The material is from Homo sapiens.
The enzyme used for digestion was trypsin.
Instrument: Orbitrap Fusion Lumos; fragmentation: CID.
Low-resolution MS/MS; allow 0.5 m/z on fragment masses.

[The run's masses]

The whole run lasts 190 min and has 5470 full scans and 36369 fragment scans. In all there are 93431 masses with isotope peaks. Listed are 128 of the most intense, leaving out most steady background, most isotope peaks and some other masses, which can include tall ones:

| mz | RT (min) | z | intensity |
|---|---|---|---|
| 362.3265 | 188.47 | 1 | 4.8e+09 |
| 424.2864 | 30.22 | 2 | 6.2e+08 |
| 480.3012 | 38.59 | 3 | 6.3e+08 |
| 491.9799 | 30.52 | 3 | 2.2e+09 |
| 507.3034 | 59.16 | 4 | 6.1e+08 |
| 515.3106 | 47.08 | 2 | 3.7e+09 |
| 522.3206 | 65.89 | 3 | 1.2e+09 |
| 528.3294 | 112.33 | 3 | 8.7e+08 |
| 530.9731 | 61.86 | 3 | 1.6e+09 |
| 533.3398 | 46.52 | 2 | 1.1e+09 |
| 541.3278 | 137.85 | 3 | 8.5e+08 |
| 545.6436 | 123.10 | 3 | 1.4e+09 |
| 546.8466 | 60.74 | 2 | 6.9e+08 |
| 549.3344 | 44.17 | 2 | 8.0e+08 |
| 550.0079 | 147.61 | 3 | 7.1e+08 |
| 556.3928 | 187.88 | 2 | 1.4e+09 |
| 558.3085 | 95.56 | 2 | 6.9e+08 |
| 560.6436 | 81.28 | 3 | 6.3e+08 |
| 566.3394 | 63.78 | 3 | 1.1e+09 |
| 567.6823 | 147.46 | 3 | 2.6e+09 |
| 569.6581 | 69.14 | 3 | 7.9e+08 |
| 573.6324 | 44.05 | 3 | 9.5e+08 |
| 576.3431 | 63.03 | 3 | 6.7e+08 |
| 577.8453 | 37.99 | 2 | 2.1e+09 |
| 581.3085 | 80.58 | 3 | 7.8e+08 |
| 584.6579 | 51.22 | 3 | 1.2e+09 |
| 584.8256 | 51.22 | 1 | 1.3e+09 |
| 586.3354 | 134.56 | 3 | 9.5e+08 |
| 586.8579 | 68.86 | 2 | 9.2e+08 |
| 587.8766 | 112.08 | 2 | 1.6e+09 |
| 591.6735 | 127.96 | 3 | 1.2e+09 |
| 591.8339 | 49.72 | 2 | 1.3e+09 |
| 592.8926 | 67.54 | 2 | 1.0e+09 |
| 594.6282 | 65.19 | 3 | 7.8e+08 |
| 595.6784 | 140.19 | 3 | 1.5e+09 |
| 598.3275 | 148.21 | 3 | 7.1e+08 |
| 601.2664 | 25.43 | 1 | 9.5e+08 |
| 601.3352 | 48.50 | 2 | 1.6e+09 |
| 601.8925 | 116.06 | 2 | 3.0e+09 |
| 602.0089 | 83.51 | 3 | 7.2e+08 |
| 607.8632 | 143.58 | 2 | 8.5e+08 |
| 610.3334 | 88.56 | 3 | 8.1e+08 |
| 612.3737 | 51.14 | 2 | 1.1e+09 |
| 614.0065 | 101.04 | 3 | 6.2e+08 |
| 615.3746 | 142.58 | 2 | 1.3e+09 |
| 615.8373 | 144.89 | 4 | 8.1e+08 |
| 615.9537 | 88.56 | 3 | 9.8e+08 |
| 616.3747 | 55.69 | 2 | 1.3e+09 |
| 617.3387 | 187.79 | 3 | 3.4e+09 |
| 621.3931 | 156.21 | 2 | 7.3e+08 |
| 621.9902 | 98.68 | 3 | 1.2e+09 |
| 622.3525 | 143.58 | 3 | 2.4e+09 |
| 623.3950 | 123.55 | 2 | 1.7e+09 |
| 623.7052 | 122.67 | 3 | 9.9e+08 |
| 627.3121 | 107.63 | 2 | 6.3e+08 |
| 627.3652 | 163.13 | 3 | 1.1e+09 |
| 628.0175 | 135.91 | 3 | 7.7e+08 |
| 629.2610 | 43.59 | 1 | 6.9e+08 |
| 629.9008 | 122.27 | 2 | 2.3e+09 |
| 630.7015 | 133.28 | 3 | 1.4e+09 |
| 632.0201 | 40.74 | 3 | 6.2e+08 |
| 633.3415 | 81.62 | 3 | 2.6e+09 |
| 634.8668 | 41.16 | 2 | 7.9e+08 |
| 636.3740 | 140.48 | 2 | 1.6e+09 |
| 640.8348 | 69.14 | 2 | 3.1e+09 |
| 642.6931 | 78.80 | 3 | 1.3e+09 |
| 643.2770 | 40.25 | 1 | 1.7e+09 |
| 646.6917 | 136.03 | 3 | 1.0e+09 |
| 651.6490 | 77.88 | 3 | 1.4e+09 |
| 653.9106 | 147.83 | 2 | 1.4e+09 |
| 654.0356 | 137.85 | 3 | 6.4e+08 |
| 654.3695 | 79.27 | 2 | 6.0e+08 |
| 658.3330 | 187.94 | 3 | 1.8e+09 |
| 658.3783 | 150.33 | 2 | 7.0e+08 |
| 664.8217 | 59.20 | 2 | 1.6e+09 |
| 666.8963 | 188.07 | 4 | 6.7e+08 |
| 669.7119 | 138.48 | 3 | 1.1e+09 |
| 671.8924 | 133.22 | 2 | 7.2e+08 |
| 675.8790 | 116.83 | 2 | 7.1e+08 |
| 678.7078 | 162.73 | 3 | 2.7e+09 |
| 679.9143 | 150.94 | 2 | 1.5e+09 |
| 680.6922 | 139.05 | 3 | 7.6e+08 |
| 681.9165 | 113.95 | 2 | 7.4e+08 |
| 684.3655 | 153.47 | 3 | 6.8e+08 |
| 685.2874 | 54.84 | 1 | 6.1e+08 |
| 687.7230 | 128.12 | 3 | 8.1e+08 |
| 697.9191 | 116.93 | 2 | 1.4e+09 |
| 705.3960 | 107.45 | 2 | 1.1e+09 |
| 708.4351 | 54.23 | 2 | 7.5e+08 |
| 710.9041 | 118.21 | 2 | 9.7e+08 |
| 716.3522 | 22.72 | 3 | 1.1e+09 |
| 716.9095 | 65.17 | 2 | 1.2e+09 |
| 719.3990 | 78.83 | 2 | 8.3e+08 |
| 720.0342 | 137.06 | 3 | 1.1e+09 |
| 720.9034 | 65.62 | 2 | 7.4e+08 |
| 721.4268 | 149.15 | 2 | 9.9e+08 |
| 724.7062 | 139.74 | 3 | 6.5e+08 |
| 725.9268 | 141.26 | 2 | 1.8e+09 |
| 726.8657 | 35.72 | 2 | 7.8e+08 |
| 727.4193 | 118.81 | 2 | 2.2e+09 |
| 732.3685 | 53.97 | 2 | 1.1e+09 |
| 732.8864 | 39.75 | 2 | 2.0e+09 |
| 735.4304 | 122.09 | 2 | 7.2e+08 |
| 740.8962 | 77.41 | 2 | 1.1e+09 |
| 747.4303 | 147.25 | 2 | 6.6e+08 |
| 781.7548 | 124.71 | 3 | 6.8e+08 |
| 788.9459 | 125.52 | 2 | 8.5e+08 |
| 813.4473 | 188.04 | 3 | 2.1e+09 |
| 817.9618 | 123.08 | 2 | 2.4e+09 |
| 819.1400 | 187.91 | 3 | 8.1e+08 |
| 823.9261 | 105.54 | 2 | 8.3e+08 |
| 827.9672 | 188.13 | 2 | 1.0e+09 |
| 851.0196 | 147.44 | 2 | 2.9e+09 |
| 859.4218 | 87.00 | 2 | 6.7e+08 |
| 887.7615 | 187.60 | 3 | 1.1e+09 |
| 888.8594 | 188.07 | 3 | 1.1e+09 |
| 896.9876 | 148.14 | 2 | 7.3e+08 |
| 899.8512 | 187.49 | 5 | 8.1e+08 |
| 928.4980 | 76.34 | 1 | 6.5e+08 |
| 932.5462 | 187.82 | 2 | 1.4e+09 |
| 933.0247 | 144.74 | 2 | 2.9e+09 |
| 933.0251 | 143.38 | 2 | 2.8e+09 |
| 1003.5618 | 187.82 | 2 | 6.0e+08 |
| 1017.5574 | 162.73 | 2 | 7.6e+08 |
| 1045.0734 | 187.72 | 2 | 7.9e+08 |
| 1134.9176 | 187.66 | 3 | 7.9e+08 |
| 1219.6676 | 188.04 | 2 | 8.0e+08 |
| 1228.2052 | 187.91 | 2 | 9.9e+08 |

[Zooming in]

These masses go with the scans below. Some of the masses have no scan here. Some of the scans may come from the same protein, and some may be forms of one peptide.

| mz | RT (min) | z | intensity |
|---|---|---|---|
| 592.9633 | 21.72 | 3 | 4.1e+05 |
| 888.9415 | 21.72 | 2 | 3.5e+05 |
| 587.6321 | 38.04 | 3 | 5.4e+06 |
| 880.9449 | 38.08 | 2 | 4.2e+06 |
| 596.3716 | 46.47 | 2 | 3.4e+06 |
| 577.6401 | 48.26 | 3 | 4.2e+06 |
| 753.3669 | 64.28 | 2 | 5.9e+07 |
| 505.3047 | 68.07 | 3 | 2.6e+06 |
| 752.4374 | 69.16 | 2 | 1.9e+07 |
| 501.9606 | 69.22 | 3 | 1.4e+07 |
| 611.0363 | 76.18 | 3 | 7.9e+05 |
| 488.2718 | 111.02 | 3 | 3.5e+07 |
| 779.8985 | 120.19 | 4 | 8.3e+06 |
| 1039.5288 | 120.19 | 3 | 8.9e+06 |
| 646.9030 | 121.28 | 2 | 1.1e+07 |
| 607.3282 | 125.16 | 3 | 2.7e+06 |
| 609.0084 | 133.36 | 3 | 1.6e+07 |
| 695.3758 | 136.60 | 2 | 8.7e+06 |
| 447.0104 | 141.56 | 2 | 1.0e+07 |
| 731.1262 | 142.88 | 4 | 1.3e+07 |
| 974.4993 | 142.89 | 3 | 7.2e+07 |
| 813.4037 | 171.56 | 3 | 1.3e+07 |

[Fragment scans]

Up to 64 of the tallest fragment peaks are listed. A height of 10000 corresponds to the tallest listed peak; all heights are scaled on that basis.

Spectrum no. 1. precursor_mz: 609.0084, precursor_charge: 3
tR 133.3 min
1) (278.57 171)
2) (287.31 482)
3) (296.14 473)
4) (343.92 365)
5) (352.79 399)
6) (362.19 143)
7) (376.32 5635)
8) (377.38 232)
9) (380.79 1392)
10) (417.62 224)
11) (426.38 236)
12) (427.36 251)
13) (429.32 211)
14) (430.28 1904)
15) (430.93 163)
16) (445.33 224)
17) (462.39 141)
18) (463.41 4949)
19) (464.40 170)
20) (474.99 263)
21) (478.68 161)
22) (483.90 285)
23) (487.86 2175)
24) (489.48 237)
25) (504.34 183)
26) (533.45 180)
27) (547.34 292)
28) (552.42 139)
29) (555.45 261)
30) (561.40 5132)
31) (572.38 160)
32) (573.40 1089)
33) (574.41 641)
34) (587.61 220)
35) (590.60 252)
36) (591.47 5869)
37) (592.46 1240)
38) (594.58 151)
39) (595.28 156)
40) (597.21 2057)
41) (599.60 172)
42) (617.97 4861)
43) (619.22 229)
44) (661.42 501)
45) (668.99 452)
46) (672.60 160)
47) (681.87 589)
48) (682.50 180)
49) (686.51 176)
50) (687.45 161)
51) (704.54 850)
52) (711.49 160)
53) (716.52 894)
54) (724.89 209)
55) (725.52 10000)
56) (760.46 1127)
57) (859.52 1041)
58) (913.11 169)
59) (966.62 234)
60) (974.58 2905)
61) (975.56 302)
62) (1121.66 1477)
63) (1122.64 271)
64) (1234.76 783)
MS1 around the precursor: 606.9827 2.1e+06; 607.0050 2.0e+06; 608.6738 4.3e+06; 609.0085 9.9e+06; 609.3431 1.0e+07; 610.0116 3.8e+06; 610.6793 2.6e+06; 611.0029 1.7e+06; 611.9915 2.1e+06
ID: [TMT6plex]-SSQEVVDFIQSK[TMT6plex] - 99%
Source protein: Protein phosphatase 1G (PPM1G, O15355)
Identified fragments: y4(2+) (352.79), y1 (376.32), y1 13C (377.38), b5(2+) (380.79), y5(2+) (426.38), b6(2+) (430.28), y2-18 (445.33), y2 (463.41), y2 13C (464.40), y6-18(2+) (474.99), y6(2+) (483.90), b7(2+) (487.86), b8(2+) (561.40), y3-18 (573.40), y3 (591.47), y3 13C (592.46), b9(2+) (617.97), b4 (661.42), b10(2+) (681.87), y4 (704.54), b11-18(2+) (716.52), b11(2+) (725.52), b5 (760.46), b6 (859.52), y6 (966.62), b7 (974.58), b7 13C (975.56), b8 (1121.66), b8 13C (1122.64), b9 (1234.76)

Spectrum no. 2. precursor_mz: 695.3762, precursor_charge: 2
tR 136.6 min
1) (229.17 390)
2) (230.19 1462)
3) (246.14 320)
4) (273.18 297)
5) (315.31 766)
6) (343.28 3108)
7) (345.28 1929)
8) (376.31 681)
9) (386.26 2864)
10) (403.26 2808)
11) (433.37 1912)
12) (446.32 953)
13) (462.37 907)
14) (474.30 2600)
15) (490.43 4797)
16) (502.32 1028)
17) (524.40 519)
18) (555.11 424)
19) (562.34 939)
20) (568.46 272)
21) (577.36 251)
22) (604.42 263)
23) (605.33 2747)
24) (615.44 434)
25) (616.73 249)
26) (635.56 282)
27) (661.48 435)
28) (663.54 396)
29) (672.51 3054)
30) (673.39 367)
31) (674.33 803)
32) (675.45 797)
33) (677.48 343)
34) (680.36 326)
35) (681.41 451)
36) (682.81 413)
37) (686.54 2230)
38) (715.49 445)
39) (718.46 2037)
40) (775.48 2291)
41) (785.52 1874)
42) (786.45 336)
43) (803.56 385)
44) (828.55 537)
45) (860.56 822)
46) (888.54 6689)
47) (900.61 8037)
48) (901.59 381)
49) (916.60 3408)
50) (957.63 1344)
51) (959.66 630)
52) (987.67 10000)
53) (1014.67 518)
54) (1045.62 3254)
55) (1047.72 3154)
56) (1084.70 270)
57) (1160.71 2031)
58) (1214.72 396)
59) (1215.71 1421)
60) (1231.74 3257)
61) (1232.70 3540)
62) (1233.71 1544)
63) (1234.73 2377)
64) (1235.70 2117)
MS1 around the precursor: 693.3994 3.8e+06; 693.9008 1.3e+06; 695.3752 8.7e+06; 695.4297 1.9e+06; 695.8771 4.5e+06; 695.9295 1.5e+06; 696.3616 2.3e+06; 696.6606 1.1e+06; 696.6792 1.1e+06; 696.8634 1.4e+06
ID: [TMT6plex]-DEMLGLVPMR - 99%
Source protein: DNA repair protein RAD50 (RAD50, Q92878)
Identified fragments: b1 (345.28), y3-17 (386.26), y3 (403.26), a2 (446.32), b2 (474.30), y4 (502.32), a3 (577.36), b3 (605.33), y5 (615.44), y6 (672.51), y6 13C (673.39), precursor-18(2+) (686.54), b4 (718.46), b5 (775.48), y7 (785.52), y7 13C (786.45), a6 (860.56), b6 (888.54), y8 (916.60), a7 (959.66), b7 (987.67), y9 (1045.62), b8 (1084.70), b9 (1215.71)

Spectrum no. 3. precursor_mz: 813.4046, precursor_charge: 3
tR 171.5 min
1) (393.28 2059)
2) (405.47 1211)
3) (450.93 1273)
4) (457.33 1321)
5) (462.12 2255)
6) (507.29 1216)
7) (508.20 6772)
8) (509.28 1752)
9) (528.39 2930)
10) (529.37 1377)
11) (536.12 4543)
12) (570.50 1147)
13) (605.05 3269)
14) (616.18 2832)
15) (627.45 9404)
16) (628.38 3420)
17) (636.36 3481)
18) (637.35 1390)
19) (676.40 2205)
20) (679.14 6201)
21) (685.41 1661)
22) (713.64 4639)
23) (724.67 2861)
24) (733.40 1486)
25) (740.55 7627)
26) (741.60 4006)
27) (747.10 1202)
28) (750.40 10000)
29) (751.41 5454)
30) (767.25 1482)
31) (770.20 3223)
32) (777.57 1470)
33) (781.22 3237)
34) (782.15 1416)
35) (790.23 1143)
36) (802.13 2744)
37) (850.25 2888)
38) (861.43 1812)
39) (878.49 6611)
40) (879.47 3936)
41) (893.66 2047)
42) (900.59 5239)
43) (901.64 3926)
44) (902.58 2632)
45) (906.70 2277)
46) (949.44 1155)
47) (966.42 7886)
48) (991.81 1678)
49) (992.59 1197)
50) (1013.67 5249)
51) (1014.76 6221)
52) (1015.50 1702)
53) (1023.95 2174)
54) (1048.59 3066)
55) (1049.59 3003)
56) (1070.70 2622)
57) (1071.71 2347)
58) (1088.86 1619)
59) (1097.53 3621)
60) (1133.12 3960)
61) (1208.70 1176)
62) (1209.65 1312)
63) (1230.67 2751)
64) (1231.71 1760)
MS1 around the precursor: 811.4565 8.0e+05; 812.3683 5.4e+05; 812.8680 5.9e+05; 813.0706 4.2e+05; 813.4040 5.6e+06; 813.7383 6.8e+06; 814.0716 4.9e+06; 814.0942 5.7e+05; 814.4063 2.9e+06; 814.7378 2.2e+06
ID: [TMT6plex]-NLAVLC[Carbamidomethyl]LGC[Carbamidomethyl]C[Carbamidomethyl]GLQNQDFAR - 99%
Source protein: Condensin complex subunit 3 (NCAPG, Q9BPX3)
Identified fragments: y3 (393.28), b2 (457.33), y4 (508.20), y4 13C (509.28), b3 (528.39), b3 13C (529.37), y10(2+) (605.05), b9(2+) (616.18), b4 (627.45), b4 13C (628.38), y5 (636.36), y5 13C (637.35), y12(2+) (713.64), b11(2+) (724.67), y6-17 (733.40), b5 (740.55), b5 13C (741.60), y6 (750.40), y6 13C (751.41), y13(2+) (770.20), b12(2+) (781.22), y14(2+) (850.25), y7-17 (861.43), y7 (878.49), y7 13C (879.47), b6 (900.59), y15(2+) (906.70), b15(2+) (966.42), y17(2+) (991.81), b7 (1013.67), b16-18(2+) (1014.76), y9 (1048.59), b8 (1070.70), y10 (1208.70), b9 (1230.67), b9 13C (1231.71)

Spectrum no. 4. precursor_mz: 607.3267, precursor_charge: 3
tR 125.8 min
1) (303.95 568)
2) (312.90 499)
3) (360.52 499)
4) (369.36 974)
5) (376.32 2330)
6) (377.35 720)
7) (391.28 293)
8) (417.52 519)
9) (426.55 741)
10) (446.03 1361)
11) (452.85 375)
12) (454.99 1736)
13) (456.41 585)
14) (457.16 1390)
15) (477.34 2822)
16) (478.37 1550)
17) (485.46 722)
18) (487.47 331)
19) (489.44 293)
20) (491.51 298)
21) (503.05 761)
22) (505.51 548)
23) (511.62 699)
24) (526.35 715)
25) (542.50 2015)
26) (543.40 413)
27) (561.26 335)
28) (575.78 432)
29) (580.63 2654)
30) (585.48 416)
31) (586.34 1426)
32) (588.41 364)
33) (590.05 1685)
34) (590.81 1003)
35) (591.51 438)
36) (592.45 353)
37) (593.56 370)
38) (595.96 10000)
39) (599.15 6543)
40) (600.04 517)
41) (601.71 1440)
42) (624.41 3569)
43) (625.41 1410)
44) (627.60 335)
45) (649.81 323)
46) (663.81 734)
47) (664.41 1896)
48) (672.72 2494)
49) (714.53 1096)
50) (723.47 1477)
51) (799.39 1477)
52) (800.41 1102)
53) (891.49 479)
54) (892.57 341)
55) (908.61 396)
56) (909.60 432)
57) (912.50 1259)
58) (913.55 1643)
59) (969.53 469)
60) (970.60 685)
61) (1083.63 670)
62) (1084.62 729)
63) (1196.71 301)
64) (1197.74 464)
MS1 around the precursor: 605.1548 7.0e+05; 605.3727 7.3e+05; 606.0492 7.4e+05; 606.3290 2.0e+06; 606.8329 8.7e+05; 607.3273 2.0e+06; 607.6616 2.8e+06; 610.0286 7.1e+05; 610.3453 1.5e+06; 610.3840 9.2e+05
ID: [TMT6plex]-GDFSYIGNLM[Oxidation]TK[TMT6plex] - 99%
Source protein: Condensin complex subunit 3 (NCAPG, Q9BPX3)
Identified fragments: y4(2+) (369.36), y1 (376.32), y1 13C (377.35), y6-18(2+) (446.03), y6(2+) (454.99), b6(2+) (457.16), y2 (477.34), b7(2+) (485.46), b8(2+) (542.50), b9-18(2+) (590.05), b9(2+) (599.15), precursor-18(3+) (601.71), y3 (624.41), y3 13C (625.41), b10(2+) (672.72), b5 (799.39), y6-17 (891.49), y6-17 13C (892.57), y6 (908.61), b6 (912.50), b7 (969.53), b8 (1083.63), b9 (1196.71)

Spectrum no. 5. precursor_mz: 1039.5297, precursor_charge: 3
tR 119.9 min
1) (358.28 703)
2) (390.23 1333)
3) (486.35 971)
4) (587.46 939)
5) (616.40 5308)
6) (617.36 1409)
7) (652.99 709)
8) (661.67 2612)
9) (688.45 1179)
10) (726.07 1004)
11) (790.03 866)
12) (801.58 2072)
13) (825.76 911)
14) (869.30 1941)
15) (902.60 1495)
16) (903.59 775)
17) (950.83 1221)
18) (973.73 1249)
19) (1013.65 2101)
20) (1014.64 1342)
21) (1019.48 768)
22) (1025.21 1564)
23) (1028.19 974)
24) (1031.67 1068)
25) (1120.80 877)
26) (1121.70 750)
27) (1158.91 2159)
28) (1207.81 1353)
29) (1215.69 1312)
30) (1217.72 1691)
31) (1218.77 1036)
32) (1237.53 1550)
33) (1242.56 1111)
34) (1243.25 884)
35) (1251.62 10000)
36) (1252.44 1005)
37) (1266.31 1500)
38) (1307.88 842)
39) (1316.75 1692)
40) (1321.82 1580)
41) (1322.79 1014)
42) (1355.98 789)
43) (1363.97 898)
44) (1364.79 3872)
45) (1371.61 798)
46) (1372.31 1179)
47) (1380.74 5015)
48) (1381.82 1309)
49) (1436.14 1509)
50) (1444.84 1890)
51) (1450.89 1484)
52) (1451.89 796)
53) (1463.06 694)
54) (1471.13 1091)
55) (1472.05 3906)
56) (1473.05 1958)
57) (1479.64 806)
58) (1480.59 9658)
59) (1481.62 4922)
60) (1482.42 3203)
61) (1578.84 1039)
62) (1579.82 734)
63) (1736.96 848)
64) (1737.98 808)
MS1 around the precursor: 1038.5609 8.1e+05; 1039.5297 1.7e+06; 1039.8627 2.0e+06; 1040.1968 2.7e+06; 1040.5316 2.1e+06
ID: [TMT6plex]-QQTTLTEWYSAQENSFK[TMT6plex]PESQR - 99%
Source protein: 3'-5' RNA helicase YTHDC2 (YTHDC2, Q9H6S0)
Identified fragments: b1 (358.28), y3 (390.23), b2 (486.35), b3 (587.46), y5 (616.40), y5 13C (617.36), y9(2+) (661.67), b4 (688.45), y10(2+) (726.07), y11(2+) (790.03), b5 (801.58), y12(2+) (825.76), y13(2+) (869.30), b6 (902.60), b6 13C (903.59), y14(2+) (950.83), y6 (973.73), b7-18 (1013.65), b7 (1031.67), y7 (1120.80), y7 13C (1121.70), y17(2+) (1158.91), y8 (1207.81), b8 (1217.72), b8 13C (1218.77), b17(2+) (1251.62), y9 (1321.82), y9 13C (1322.79), b9 (1380.74), b9 13C (1381.82), y10 (1450.89), y10 13C (1451.89), b21-18(2+) (1463.06), b21(2+) (1472.05), y11 (1578.84), y11 13C (1579.82), y13 (1736.96), y13 13C (1737.98)

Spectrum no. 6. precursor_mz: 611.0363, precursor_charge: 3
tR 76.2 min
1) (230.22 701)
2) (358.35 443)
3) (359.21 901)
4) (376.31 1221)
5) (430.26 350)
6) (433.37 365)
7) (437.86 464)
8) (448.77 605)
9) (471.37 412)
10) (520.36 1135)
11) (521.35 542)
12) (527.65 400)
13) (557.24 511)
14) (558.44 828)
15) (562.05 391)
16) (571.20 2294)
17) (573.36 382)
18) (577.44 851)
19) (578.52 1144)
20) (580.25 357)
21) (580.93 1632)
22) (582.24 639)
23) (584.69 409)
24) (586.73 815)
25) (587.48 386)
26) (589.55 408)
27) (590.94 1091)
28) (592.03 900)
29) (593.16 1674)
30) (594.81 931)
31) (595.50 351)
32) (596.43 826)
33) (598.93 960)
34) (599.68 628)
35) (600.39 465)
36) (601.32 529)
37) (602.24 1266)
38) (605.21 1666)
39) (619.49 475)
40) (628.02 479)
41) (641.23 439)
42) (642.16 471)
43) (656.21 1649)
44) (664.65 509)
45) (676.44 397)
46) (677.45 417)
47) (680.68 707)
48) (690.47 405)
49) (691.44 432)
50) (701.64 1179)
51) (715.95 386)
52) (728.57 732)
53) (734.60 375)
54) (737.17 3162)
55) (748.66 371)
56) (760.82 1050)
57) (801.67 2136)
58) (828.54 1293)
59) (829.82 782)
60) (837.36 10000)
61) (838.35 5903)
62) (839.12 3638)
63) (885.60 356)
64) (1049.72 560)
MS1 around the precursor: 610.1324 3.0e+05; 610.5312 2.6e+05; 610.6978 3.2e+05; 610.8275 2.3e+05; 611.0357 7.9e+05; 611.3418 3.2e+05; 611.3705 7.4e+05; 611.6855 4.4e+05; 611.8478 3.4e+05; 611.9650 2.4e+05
ID: [TMT6plex]-EAFVTSAYK[TMT6plex]K[TMT6plex] - 99%
Source protein: Nuclear speckle splicing regulatory protein 1 (NSRP1, Q9H0G5)
Identified fragments: b1 (359.21), y1 (376.31), b2 (430.26), b3 (577.44), y6(2+) (578.52), precursor-18(3+) (605.21), y7(2+) (628.02), b4 (676.44), y8(2+) (701.64), y9(2+) (737.17)

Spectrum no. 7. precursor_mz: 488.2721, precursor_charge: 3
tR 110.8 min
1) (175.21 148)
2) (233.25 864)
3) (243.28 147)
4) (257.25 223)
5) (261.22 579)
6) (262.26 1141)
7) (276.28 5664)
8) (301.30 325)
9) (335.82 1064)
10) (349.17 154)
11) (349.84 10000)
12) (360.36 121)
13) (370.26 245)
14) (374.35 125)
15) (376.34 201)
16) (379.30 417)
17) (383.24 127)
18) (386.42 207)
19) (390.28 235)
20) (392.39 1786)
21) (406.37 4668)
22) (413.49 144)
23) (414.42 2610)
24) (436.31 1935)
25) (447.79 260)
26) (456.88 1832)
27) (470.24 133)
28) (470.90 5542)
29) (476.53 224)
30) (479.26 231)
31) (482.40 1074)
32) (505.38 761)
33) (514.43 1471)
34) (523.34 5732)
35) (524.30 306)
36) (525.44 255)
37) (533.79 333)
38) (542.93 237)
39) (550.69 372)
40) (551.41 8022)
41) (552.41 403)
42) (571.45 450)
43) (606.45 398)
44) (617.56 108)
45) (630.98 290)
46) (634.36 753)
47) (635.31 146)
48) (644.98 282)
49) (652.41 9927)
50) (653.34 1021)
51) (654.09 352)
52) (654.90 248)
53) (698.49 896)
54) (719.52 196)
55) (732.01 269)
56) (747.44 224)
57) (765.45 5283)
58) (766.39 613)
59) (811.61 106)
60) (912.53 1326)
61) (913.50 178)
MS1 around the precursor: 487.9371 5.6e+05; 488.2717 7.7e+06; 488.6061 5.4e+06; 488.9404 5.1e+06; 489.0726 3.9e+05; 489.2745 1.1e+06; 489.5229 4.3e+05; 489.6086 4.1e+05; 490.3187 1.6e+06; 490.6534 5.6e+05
ID: [TMT6plex]-ALHFLESGGFR - 99%
Source protein: Pyrroline-5-carboxylate reductase 2 (PYCR2, Q96C36)
Identified fragments: y1 (175.21), y5(2+) (262.26), b3(2+) (276.28), b1 (301.30), b4(2+) (349.84), y3 (379.30), a2 (386.42), b5(2+) (406.37), b2 (414.42), y4 (436.31), y8-18(2+) (447.79), y8(2+) (456.88), b6(2+) (470.90), precursor-18(3+) (482.40), b7(2+) (514.43), y5 (523.34), y5 13C (524.30), b8(2+) (542.93), b3 (551.41), b3 13C (552.41), b9(2+) (571.45), y6-18 (634.36), y6-18 13C (635.31), b10(2+) (644.98), y6 (652.41), y6 13C (653.34), b4 (698.49), y7-18 (747.44), y7 (765.45), y7 13C (766.39), b5 (811.61), y8 (912.53), y8 13C (913.50)

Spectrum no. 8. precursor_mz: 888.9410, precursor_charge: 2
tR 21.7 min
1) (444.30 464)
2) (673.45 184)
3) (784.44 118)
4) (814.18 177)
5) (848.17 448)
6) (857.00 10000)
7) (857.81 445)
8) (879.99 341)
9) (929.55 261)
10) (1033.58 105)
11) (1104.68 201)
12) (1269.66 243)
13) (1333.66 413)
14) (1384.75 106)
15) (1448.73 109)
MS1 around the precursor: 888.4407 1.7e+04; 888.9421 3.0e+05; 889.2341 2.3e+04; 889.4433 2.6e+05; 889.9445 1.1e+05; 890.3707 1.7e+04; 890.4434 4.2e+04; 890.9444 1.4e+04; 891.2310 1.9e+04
ID: [TMT6plex]-VDQM[Oxidation]EGGAAGPSASVR - 90%
Source protein: SUN domain-containing protein 1 (SUN1, O94901)
Identified fragments: b2 (444.30), y7 (673.45), precursor-18(2+) (879.99), y11 (929.55), b8 (1033.58), b9 (1104.68), y14 (1333.66), y15 (1448.73)

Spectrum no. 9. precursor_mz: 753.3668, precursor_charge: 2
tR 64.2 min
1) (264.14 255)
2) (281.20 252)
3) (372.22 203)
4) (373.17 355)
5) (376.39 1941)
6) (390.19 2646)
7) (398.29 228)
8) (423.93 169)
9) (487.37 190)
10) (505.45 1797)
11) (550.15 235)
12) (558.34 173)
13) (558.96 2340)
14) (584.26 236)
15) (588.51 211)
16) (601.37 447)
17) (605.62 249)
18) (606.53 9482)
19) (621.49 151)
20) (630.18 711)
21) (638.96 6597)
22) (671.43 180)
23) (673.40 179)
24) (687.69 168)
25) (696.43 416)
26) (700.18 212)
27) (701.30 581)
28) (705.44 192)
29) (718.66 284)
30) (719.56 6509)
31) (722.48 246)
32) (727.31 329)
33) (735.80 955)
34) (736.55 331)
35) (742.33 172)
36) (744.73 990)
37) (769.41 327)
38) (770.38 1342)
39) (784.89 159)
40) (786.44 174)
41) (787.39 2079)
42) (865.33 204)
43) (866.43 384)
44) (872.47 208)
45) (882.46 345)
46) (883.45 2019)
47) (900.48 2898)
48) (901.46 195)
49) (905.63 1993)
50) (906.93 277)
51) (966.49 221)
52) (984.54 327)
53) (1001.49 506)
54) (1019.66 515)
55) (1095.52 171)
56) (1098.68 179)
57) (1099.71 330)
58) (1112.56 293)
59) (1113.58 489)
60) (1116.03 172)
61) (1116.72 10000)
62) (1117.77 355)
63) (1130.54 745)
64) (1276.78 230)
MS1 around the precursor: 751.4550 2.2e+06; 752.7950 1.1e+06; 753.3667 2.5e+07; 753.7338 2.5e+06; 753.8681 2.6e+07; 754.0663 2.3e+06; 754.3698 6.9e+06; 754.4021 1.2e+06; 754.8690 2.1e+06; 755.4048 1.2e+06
ID: NDC[Carbamidomethyl]PNWITEK[TMT6plex] - 99%
Source protein: Protein SCAF11 (SCAF11, Q99590)
Identified fragments: b3-18 (372.22), b3-17 (373.17), y1 (376.39), b3 (390.19), y2 (505.45), y7(2+) (558.96), b5-17 (584.26), y3-18 (588.51), b5 (601.37), y3 (606.53), y8(2+) (638.96), y9(2+) (696.43), y4 (719.56), precursor-18(2+) (744.73), b6-18 (769.41), b6-17 (770.38), b6 (787.39), a7 (872.47), b7-18 (882.46), b7-17 (883.45), b7 (900.48), b7 13C (901.46), y5 (905.63), b8-17 (984.54), b8 (1001.49), y6 (1019.66), y7-18 (1098.68), y7-17 (1099.71), b9-18 (1112.56), b9-17 (1113.58), y7 (1116.72), y7 13C (1117.77), b9 (1130.54), y8 (1276.78)

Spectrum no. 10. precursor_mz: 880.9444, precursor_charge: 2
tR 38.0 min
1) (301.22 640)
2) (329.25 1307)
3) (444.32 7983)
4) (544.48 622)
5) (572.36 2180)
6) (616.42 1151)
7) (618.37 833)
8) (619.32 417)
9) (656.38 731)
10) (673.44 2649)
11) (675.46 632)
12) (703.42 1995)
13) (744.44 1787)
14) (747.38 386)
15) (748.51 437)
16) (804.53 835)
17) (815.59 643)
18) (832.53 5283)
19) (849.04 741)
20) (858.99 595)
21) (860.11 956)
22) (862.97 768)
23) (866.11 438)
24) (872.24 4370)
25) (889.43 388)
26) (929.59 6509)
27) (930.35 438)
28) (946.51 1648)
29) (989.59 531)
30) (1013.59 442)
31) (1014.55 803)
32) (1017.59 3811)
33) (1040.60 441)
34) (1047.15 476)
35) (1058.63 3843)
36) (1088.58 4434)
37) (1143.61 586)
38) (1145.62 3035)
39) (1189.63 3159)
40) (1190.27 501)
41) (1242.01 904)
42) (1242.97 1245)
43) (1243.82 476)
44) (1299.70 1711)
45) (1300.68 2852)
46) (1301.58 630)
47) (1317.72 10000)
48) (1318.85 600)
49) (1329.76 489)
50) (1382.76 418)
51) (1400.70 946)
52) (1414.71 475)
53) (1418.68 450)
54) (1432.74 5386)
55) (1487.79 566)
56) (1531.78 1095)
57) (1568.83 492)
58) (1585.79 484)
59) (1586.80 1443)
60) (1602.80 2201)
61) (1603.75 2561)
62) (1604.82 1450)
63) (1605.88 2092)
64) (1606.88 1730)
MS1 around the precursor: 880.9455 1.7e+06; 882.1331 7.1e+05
Relative to scan 8, the neutral mass is about 15.99 Da lighter. Recurring here: that scan's b2, y7 and y11. Moved by the same mass: scan 8's b8 to 1017.59, b9 to 1088.58, y14 to 1317.72, y15 to 1432.74.
ID: [TMT6plex]-VDQMEGGAAGPSASVR - 99%
Source protein: SUN domain-containing protein 1 (SUN1, O94901)
Identified fragments: a1 (301.22), b1 (329.25), b2 (444.32), a3 (544.48), b3 (572.36), y6 (616.42), y7-17 (656.38), y7 (673.44), a4 (675.46), b4 (703.42), y8 (744.44), a5 (804.53), b5 (832.53), precursor-18(2+) (872.24), b6 (889.43), y11 (929.59), b7 (946.51), a8 (989.59), b8 (1017.59), y12-18 (1040.60), y12 (1058.63), b9 (1088.58), b10 (1145.62), y13 (1189.63), y14-18 (1299.70), y14-17 (1300.68), y14-17 13C (1301.58), y14 (1317.72), y14 13C (1318.85), b12 (1329.76), b13-18 (1382.76), b13 (1400.70), y15-18 (1414.71), y15 (1432.74), b14 (1487.79), b15-18 (1568.83), b15 (1586.80)

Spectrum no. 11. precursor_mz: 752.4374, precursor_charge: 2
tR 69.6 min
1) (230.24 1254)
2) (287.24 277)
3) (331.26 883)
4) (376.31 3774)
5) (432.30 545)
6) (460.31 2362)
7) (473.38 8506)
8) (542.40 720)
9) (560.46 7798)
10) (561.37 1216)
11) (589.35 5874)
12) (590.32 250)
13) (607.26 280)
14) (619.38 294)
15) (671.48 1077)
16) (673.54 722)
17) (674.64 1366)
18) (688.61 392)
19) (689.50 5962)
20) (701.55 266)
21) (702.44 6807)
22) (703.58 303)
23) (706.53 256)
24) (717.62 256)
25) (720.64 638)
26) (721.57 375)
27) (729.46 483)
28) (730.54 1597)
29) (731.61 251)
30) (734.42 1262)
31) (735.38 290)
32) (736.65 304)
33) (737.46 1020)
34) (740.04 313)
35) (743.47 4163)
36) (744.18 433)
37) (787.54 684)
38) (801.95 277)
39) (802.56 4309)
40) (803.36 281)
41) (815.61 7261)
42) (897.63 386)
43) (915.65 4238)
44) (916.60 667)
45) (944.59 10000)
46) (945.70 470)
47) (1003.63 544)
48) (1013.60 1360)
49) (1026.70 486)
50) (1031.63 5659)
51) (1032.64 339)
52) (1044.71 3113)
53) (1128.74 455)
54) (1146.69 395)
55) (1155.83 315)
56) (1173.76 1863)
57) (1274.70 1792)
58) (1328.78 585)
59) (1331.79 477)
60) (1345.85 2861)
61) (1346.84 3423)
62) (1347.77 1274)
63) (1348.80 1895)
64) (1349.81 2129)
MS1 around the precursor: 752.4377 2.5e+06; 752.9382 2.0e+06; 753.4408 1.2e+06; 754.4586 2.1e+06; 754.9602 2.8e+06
ID: [TMT6plex]-TEELIESPK[TMT6plex] - 99%
Source protein: Protein SCAF11 (SCAF11, Q99590)
Identified fragments: b1 (331.26), y1 (376.31), a2 (432.30), b2 (460.31), y2 (473.38), y3-18 (542.40), y3 (560.46), b3 (589.35), b3 13C (590.32), y4-18 (671.48), y4 (689.50), b4 (702.44), b4 13C (703.58), precursor-18(2+) (743.47), a5 (787.54), y5 (802.56), b5 (815.61), y6-18 (897.63), y6 (915.65), b6 (944.59), b6 13C (945.70), a7 (1003.63), b7-18 (1013.60), y7-18 (1026.70), b7 (1031.63), b7 13C (1032.64), y7 (1044.71), b8 (1128.74), y8-18 (1155.83), y8 (1173.76)

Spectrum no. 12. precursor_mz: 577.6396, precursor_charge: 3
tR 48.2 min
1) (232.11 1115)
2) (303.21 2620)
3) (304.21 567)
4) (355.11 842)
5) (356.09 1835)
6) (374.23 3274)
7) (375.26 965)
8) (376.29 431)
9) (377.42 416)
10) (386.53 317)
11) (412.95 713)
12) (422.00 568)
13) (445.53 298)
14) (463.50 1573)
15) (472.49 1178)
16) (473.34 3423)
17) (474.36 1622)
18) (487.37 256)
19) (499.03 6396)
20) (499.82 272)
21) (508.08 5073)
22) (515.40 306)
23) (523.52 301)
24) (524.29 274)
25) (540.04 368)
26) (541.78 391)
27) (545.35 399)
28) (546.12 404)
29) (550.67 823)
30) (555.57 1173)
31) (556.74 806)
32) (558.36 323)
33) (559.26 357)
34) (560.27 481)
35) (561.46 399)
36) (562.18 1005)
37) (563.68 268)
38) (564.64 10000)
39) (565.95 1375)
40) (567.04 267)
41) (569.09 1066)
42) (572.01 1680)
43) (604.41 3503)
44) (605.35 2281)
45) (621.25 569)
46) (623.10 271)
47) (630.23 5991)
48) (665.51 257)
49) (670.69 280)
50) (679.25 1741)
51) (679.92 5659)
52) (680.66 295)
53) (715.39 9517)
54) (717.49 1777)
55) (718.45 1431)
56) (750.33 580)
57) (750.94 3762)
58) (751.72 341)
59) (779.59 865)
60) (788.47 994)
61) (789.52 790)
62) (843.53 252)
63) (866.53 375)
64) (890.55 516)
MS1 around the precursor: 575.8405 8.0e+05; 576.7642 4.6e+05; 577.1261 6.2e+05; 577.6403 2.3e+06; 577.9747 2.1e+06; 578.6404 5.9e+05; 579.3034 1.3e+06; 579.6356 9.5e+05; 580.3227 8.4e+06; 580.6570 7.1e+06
ID: [TMT6plex]-HSETSATALMVAAGR - 99%
Source protein: 3'-5' RNA helicase YTHDC2 (YTHDC2, Q9H6S0)
Identified fragments: y2 (232.11), y3 (303.21), y4 (374.23), y4 13C (375.26), y9(2+) (445.53), b7-18(2+) (463.50), y5 (473.34), b8-18(2+) (499.03), b8(2+) (508.08), b9-18(2+) (555.57), b9(2+) (564.64), y12-18(2+) (565.95), precursor-18(3+) (572.01), y6 (604.41), b10(2+) (630.23), b11(2+) (679.25), y7 (717.49), y8 (788.47)

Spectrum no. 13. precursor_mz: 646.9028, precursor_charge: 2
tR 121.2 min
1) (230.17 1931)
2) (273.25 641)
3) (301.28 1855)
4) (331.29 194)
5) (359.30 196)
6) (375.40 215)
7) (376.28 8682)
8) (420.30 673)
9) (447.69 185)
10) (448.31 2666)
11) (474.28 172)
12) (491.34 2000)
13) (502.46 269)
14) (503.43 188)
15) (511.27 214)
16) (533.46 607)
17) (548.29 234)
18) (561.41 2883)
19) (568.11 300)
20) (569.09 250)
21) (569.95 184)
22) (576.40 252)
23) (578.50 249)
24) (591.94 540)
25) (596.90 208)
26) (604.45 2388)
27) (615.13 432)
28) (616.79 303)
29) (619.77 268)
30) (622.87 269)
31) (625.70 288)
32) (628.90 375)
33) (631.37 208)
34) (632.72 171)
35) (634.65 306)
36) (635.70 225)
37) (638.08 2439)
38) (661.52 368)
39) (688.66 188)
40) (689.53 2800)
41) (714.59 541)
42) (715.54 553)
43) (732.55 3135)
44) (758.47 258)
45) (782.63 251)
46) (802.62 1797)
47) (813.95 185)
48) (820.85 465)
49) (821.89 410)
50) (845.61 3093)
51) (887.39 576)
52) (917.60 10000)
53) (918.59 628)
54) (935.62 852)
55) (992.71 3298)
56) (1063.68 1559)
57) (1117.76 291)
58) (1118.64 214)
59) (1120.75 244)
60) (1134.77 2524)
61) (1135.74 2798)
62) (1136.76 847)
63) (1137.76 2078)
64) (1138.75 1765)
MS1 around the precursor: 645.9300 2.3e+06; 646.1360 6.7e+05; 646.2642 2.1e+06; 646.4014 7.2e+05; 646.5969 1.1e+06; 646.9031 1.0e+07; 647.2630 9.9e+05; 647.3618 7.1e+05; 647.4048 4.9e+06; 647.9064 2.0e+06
ID: [TMT6plex]-AFLQLDK[TMT6plex] - 99%
Source protein: Cilia- and flagella-associated protein 97 (CFAP97, Q9P2B7)
Identified fragments: a1 (273.25), b1 (301.28), y1-17 (359.30), y1 (376.28), a2 (420.30), b2 (448.31), y2 (491.34), a3 (533.46), b3 (561.41), y3 (604.45), precursor-18(2+) (638.08), a4 (661.52), b4 (689.53), y4-18 (714.59), y4-17 (715.54), y4 (732.55), b5 (802.62), y5 (845.61), b6 (917.60), b6 13C (918.59), y6 (992.71)

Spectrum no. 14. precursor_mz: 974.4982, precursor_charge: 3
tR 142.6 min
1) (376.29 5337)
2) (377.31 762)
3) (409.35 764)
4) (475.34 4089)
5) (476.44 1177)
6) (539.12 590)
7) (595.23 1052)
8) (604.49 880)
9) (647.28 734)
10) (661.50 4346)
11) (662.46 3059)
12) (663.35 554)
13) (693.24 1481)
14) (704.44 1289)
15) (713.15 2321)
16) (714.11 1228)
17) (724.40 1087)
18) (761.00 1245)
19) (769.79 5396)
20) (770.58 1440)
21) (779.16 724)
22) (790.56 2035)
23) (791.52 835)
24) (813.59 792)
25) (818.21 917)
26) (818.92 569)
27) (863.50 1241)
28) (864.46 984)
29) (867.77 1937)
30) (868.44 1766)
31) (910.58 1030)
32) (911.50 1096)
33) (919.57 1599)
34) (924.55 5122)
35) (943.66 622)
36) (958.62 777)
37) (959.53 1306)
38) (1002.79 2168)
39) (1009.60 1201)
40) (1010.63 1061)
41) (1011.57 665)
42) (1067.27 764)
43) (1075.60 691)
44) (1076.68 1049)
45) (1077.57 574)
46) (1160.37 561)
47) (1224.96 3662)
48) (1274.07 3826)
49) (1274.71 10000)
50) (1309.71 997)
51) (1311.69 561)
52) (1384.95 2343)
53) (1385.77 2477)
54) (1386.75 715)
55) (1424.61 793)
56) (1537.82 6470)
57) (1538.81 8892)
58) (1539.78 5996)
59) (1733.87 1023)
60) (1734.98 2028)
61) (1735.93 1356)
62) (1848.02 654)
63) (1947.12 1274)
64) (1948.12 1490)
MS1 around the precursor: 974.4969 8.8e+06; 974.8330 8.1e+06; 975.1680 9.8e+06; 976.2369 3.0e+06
ID: [TMT6plex]-VGSSSSESC[Carbamidomethyl]AQDLPVLVGEEGEVK[TMT6plex] - 99%
Source protein: Protein SCAF11 (SCAF11, Q99590)
Identified fragments: y1 (376.29), y1 13C (377.31), y2 (475.34), y2 13C (476.44), y9(2+) (595.23), y3 (604.49), y4 (661.50), y11(2+) (693.24), b12(2+) (713.15), b13(2+) (769.79), y5 (790.56), y5 13C (791.52), b14(2+) (818.21), b7 (863.50), b15(2+) (867.77), y6 (919.57), y7-18 (958.62), y7-17 (959.53), y8 (1075.60), y21(2+) (1224.96), b23(2+) (1274.07), b11 (1309.71), y11 (1384.95), y11 13C (1385.77), b12 (1424.61), b13 (1537.82), b15 (1733.87)

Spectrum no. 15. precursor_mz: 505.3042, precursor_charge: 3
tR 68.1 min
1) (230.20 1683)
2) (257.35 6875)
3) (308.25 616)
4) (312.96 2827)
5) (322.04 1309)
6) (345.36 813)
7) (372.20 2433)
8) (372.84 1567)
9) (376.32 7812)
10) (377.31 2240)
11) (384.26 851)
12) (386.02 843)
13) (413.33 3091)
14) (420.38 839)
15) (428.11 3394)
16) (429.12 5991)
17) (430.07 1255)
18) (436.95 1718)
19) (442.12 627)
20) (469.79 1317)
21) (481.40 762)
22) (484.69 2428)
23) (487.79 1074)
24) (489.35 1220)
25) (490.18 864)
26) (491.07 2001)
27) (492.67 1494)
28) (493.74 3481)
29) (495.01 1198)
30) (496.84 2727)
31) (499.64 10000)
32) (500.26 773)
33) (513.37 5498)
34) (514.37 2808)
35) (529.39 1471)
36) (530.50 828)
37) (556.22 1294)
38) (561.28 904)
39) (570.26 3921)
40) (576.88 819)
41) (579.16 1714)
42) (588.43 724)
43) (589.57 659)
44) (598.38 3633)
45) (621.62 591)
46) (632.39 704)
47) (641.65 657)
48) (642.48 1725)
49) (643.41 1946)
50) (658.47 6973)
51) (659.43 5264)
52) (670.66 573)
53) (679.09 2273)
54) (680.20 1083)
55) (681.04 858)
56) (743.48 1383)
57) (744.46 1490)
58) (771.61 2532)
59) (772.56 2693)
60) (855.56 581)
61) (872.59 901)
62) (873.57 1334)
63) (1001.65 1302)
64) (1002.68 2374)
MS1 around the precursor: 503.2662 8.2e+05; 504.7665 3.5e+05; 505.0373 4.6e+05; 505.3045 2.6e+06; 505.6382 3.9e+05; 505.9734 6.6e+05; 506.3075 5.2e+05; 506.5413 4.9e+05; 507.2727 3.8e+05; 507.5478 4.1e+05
ID: [TMT6plex]-SLVEITEHK[TMT6plex] - 99%
Source protein: Protein SCAF11 (SCAF11, Q99590)
Identified fragments: y2(2+) (257.35), y4(2+) (372.20), y1 (376.32), y1 13C (377.31), y5(2+) (429.12), b6(2+) (436.95), y6(2+) (493.74), precursor-18(3+) (499.64), y2 (513.37), b3 (529.39), b8(2+) (570.26), y3 (642.48), b4 (658.47), y4 (743.48), b5 (771.61), b6 (872.59), b7 (1001.65)

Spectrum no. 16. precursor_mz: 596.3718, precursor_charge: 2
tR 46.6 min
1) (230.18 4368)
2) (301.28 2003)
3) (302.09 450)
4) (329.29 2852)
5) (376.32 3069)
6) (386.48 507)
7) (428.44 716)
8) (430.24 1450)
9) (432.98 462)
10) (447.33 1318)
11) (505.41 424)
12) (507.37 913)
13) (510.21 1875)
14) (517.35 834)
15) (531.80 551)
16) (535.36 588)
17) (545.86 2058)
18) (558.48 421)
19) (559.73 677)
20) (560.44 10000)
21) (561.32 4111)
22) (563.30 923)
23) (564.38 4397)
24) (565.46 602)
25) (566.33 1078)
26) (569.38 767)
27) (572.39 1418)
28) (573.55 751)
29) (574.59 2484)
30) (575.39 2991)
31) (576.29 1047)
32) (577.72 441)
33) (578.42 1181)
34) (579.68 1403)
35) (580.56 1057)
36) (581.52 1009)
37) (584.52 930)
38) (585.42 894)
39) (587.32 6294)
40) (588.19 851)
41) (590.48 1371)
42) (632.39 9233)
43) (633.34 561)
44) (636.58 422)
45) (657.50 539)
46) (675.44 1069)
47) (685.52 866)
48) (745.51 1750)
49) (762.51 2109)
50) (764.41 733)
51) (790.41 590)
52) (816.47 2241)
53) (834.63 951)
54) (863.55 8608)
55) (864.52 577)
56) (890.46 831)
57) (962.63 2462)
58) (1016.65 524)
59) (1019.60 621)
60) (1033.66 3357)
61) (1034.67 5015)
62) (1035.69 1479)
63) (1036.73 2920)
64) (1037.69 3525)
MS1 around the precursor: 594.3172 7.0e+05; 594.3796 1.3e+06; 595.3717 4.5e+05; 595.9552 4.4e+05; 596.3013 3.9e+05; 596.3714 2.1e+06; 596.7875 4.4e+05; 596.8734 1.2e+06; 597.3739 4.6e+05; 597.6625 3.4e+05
ID: [TMT6plex]-VTSDLAK[TMT6plex] - 99%
Source protein: Histone-lysine N-methyltransferase EHMT2 (EHMT2, Q96KQ7)
Identified fragments: a1 (301.28), b1 (329.29), y1 (376.32), b2 (430.24), y2 (447.33), b3 (517.35), y3 (560.44), y3 13C (561.32), precursor-18(2+) (587.32), b4 (632.39), b4 13C (633.34), y4-18 (657.50), y4 (675.44), b5 (745.51), y5 (762.51), b6 (816.47), y6 (863.55), y6 13C (864.52)

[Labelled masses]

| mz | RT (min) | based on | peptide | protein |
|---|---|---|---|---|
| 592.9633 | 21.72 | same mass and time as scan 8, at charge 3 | [TMT6plex]-VDQM[Oxidation]EGGAAGPSASVR | SUN1 |
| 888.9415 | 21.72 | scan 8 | [TMT6plex]-VDQM[Oxidation]EGGAAGPSASVR | SUN1 |
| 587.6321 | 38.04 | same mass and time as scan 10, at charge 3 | [TMT6plex]-VDQMEGGAAGPSASVR | SUN1 |
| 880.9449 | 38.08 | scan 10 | [TMT6plex]-VDQMEGGAAGPSASVR | SUN1 |
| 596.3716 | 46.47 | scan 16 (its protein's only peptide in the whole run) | [TMT6plex]-VTSDLAK[TMT6plex] | EHMT2 (rests on one peptide) |
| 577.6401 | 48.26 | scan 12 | [TMT6plex]-HSETSATALMVAAGR | YTHDC2 |
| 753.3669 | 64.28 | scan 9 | NDC[Carbamidomethyl]PNWITEK[TMT6plex] | SCAF11 |
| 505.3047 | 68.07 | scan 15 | [TMT6plex]-SLVEITEHK[TMT6plex] | SCAF11 |
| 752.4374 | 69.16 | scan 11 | [TMT6plex]-TEELIESPK[TMT6plex] | SCAF11 |
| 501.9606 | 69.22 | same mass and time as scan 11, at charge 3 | [TMT6plex]-TEELIESPK[TMT6plex] | SCAF11 |
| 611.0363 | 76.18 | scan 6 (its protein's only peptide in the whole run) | [TMT6plex]-EAFVTSAYK[TMT6plex]K[TMT6plex] | NSRP1 (rests on one peptide) |
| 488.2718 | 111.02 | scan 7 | [TMT6plex]-ALHFLESGGFR | PYCR2 |
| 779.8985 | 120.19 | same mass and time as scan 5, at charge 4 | [TMT6plex]-QQTTLTEWYSAQENSFK[TMT6plex]PESQR | YTHDC2 |
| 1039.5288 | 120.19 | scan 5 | [TMT6plex]-QQTTLTEWYSAQENSFK[TMT6plex]PESQR | YTHDC2 |
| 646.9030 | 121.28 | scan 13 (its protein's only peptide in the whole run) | [TMT6plex]-AFLQLDK[TMT6plex] | CFAP97 (rests on one peptide) |
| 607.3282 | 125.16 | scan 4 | [TMT6plex]-GDFSYIGNLM[Oxidation]TK[TMT6plex] | NCAPG |
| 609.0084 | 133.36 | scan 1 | [TMT6plex]-SSQEVVDFIQSK[TMT6plex] | PPM1G |
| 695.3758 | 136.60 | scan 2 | [TMT6plex]-DEMLGLVPMR | RAD50 |
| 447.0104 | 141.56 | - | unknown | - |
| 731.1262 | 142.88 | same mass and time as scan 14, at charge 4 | [TMT6plex]-VGSSSSESC[Carbamidomethyl]AQDLPVLVGEEGEVK[TMT6plex] | SCAF11 |
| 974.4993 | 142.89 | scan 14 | [TMT6plex]-VGSSSSESC[Carbamidomethyl]AQDLPVLVGEEGEVK[TMT6plex] | SCAF11 |
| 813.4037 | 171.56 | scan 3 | [TMT6plex]-NLAVLC[Carbamidomethyl]LGC[Carbamidomethyl]C[Carbamidomethyl]GLQNQDFAR | NCAPG |

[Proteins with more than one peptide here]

- Scans 3 and 4: 2 peptides of Condensin complex subunit 3 (NCAPG, Q9BPX3). These scans cover residues 387-398 and 602-620 of its 1015 residues.
- Scans 5 and 12: 2 peptides of 3'-5' RNA helicase YTHDC2 (YTHDC2, Q9H6S0). These scans cover residues 407-428 and 503-517 of its 1430 residues.
- Scans 9, 11, 14 and 15: 4 peptides of Protein SCAF11 (SCAF11, Q99590). These scans cover residues 470-493, 588-596, 602-610 and 1018-1027 of its 1463 residues.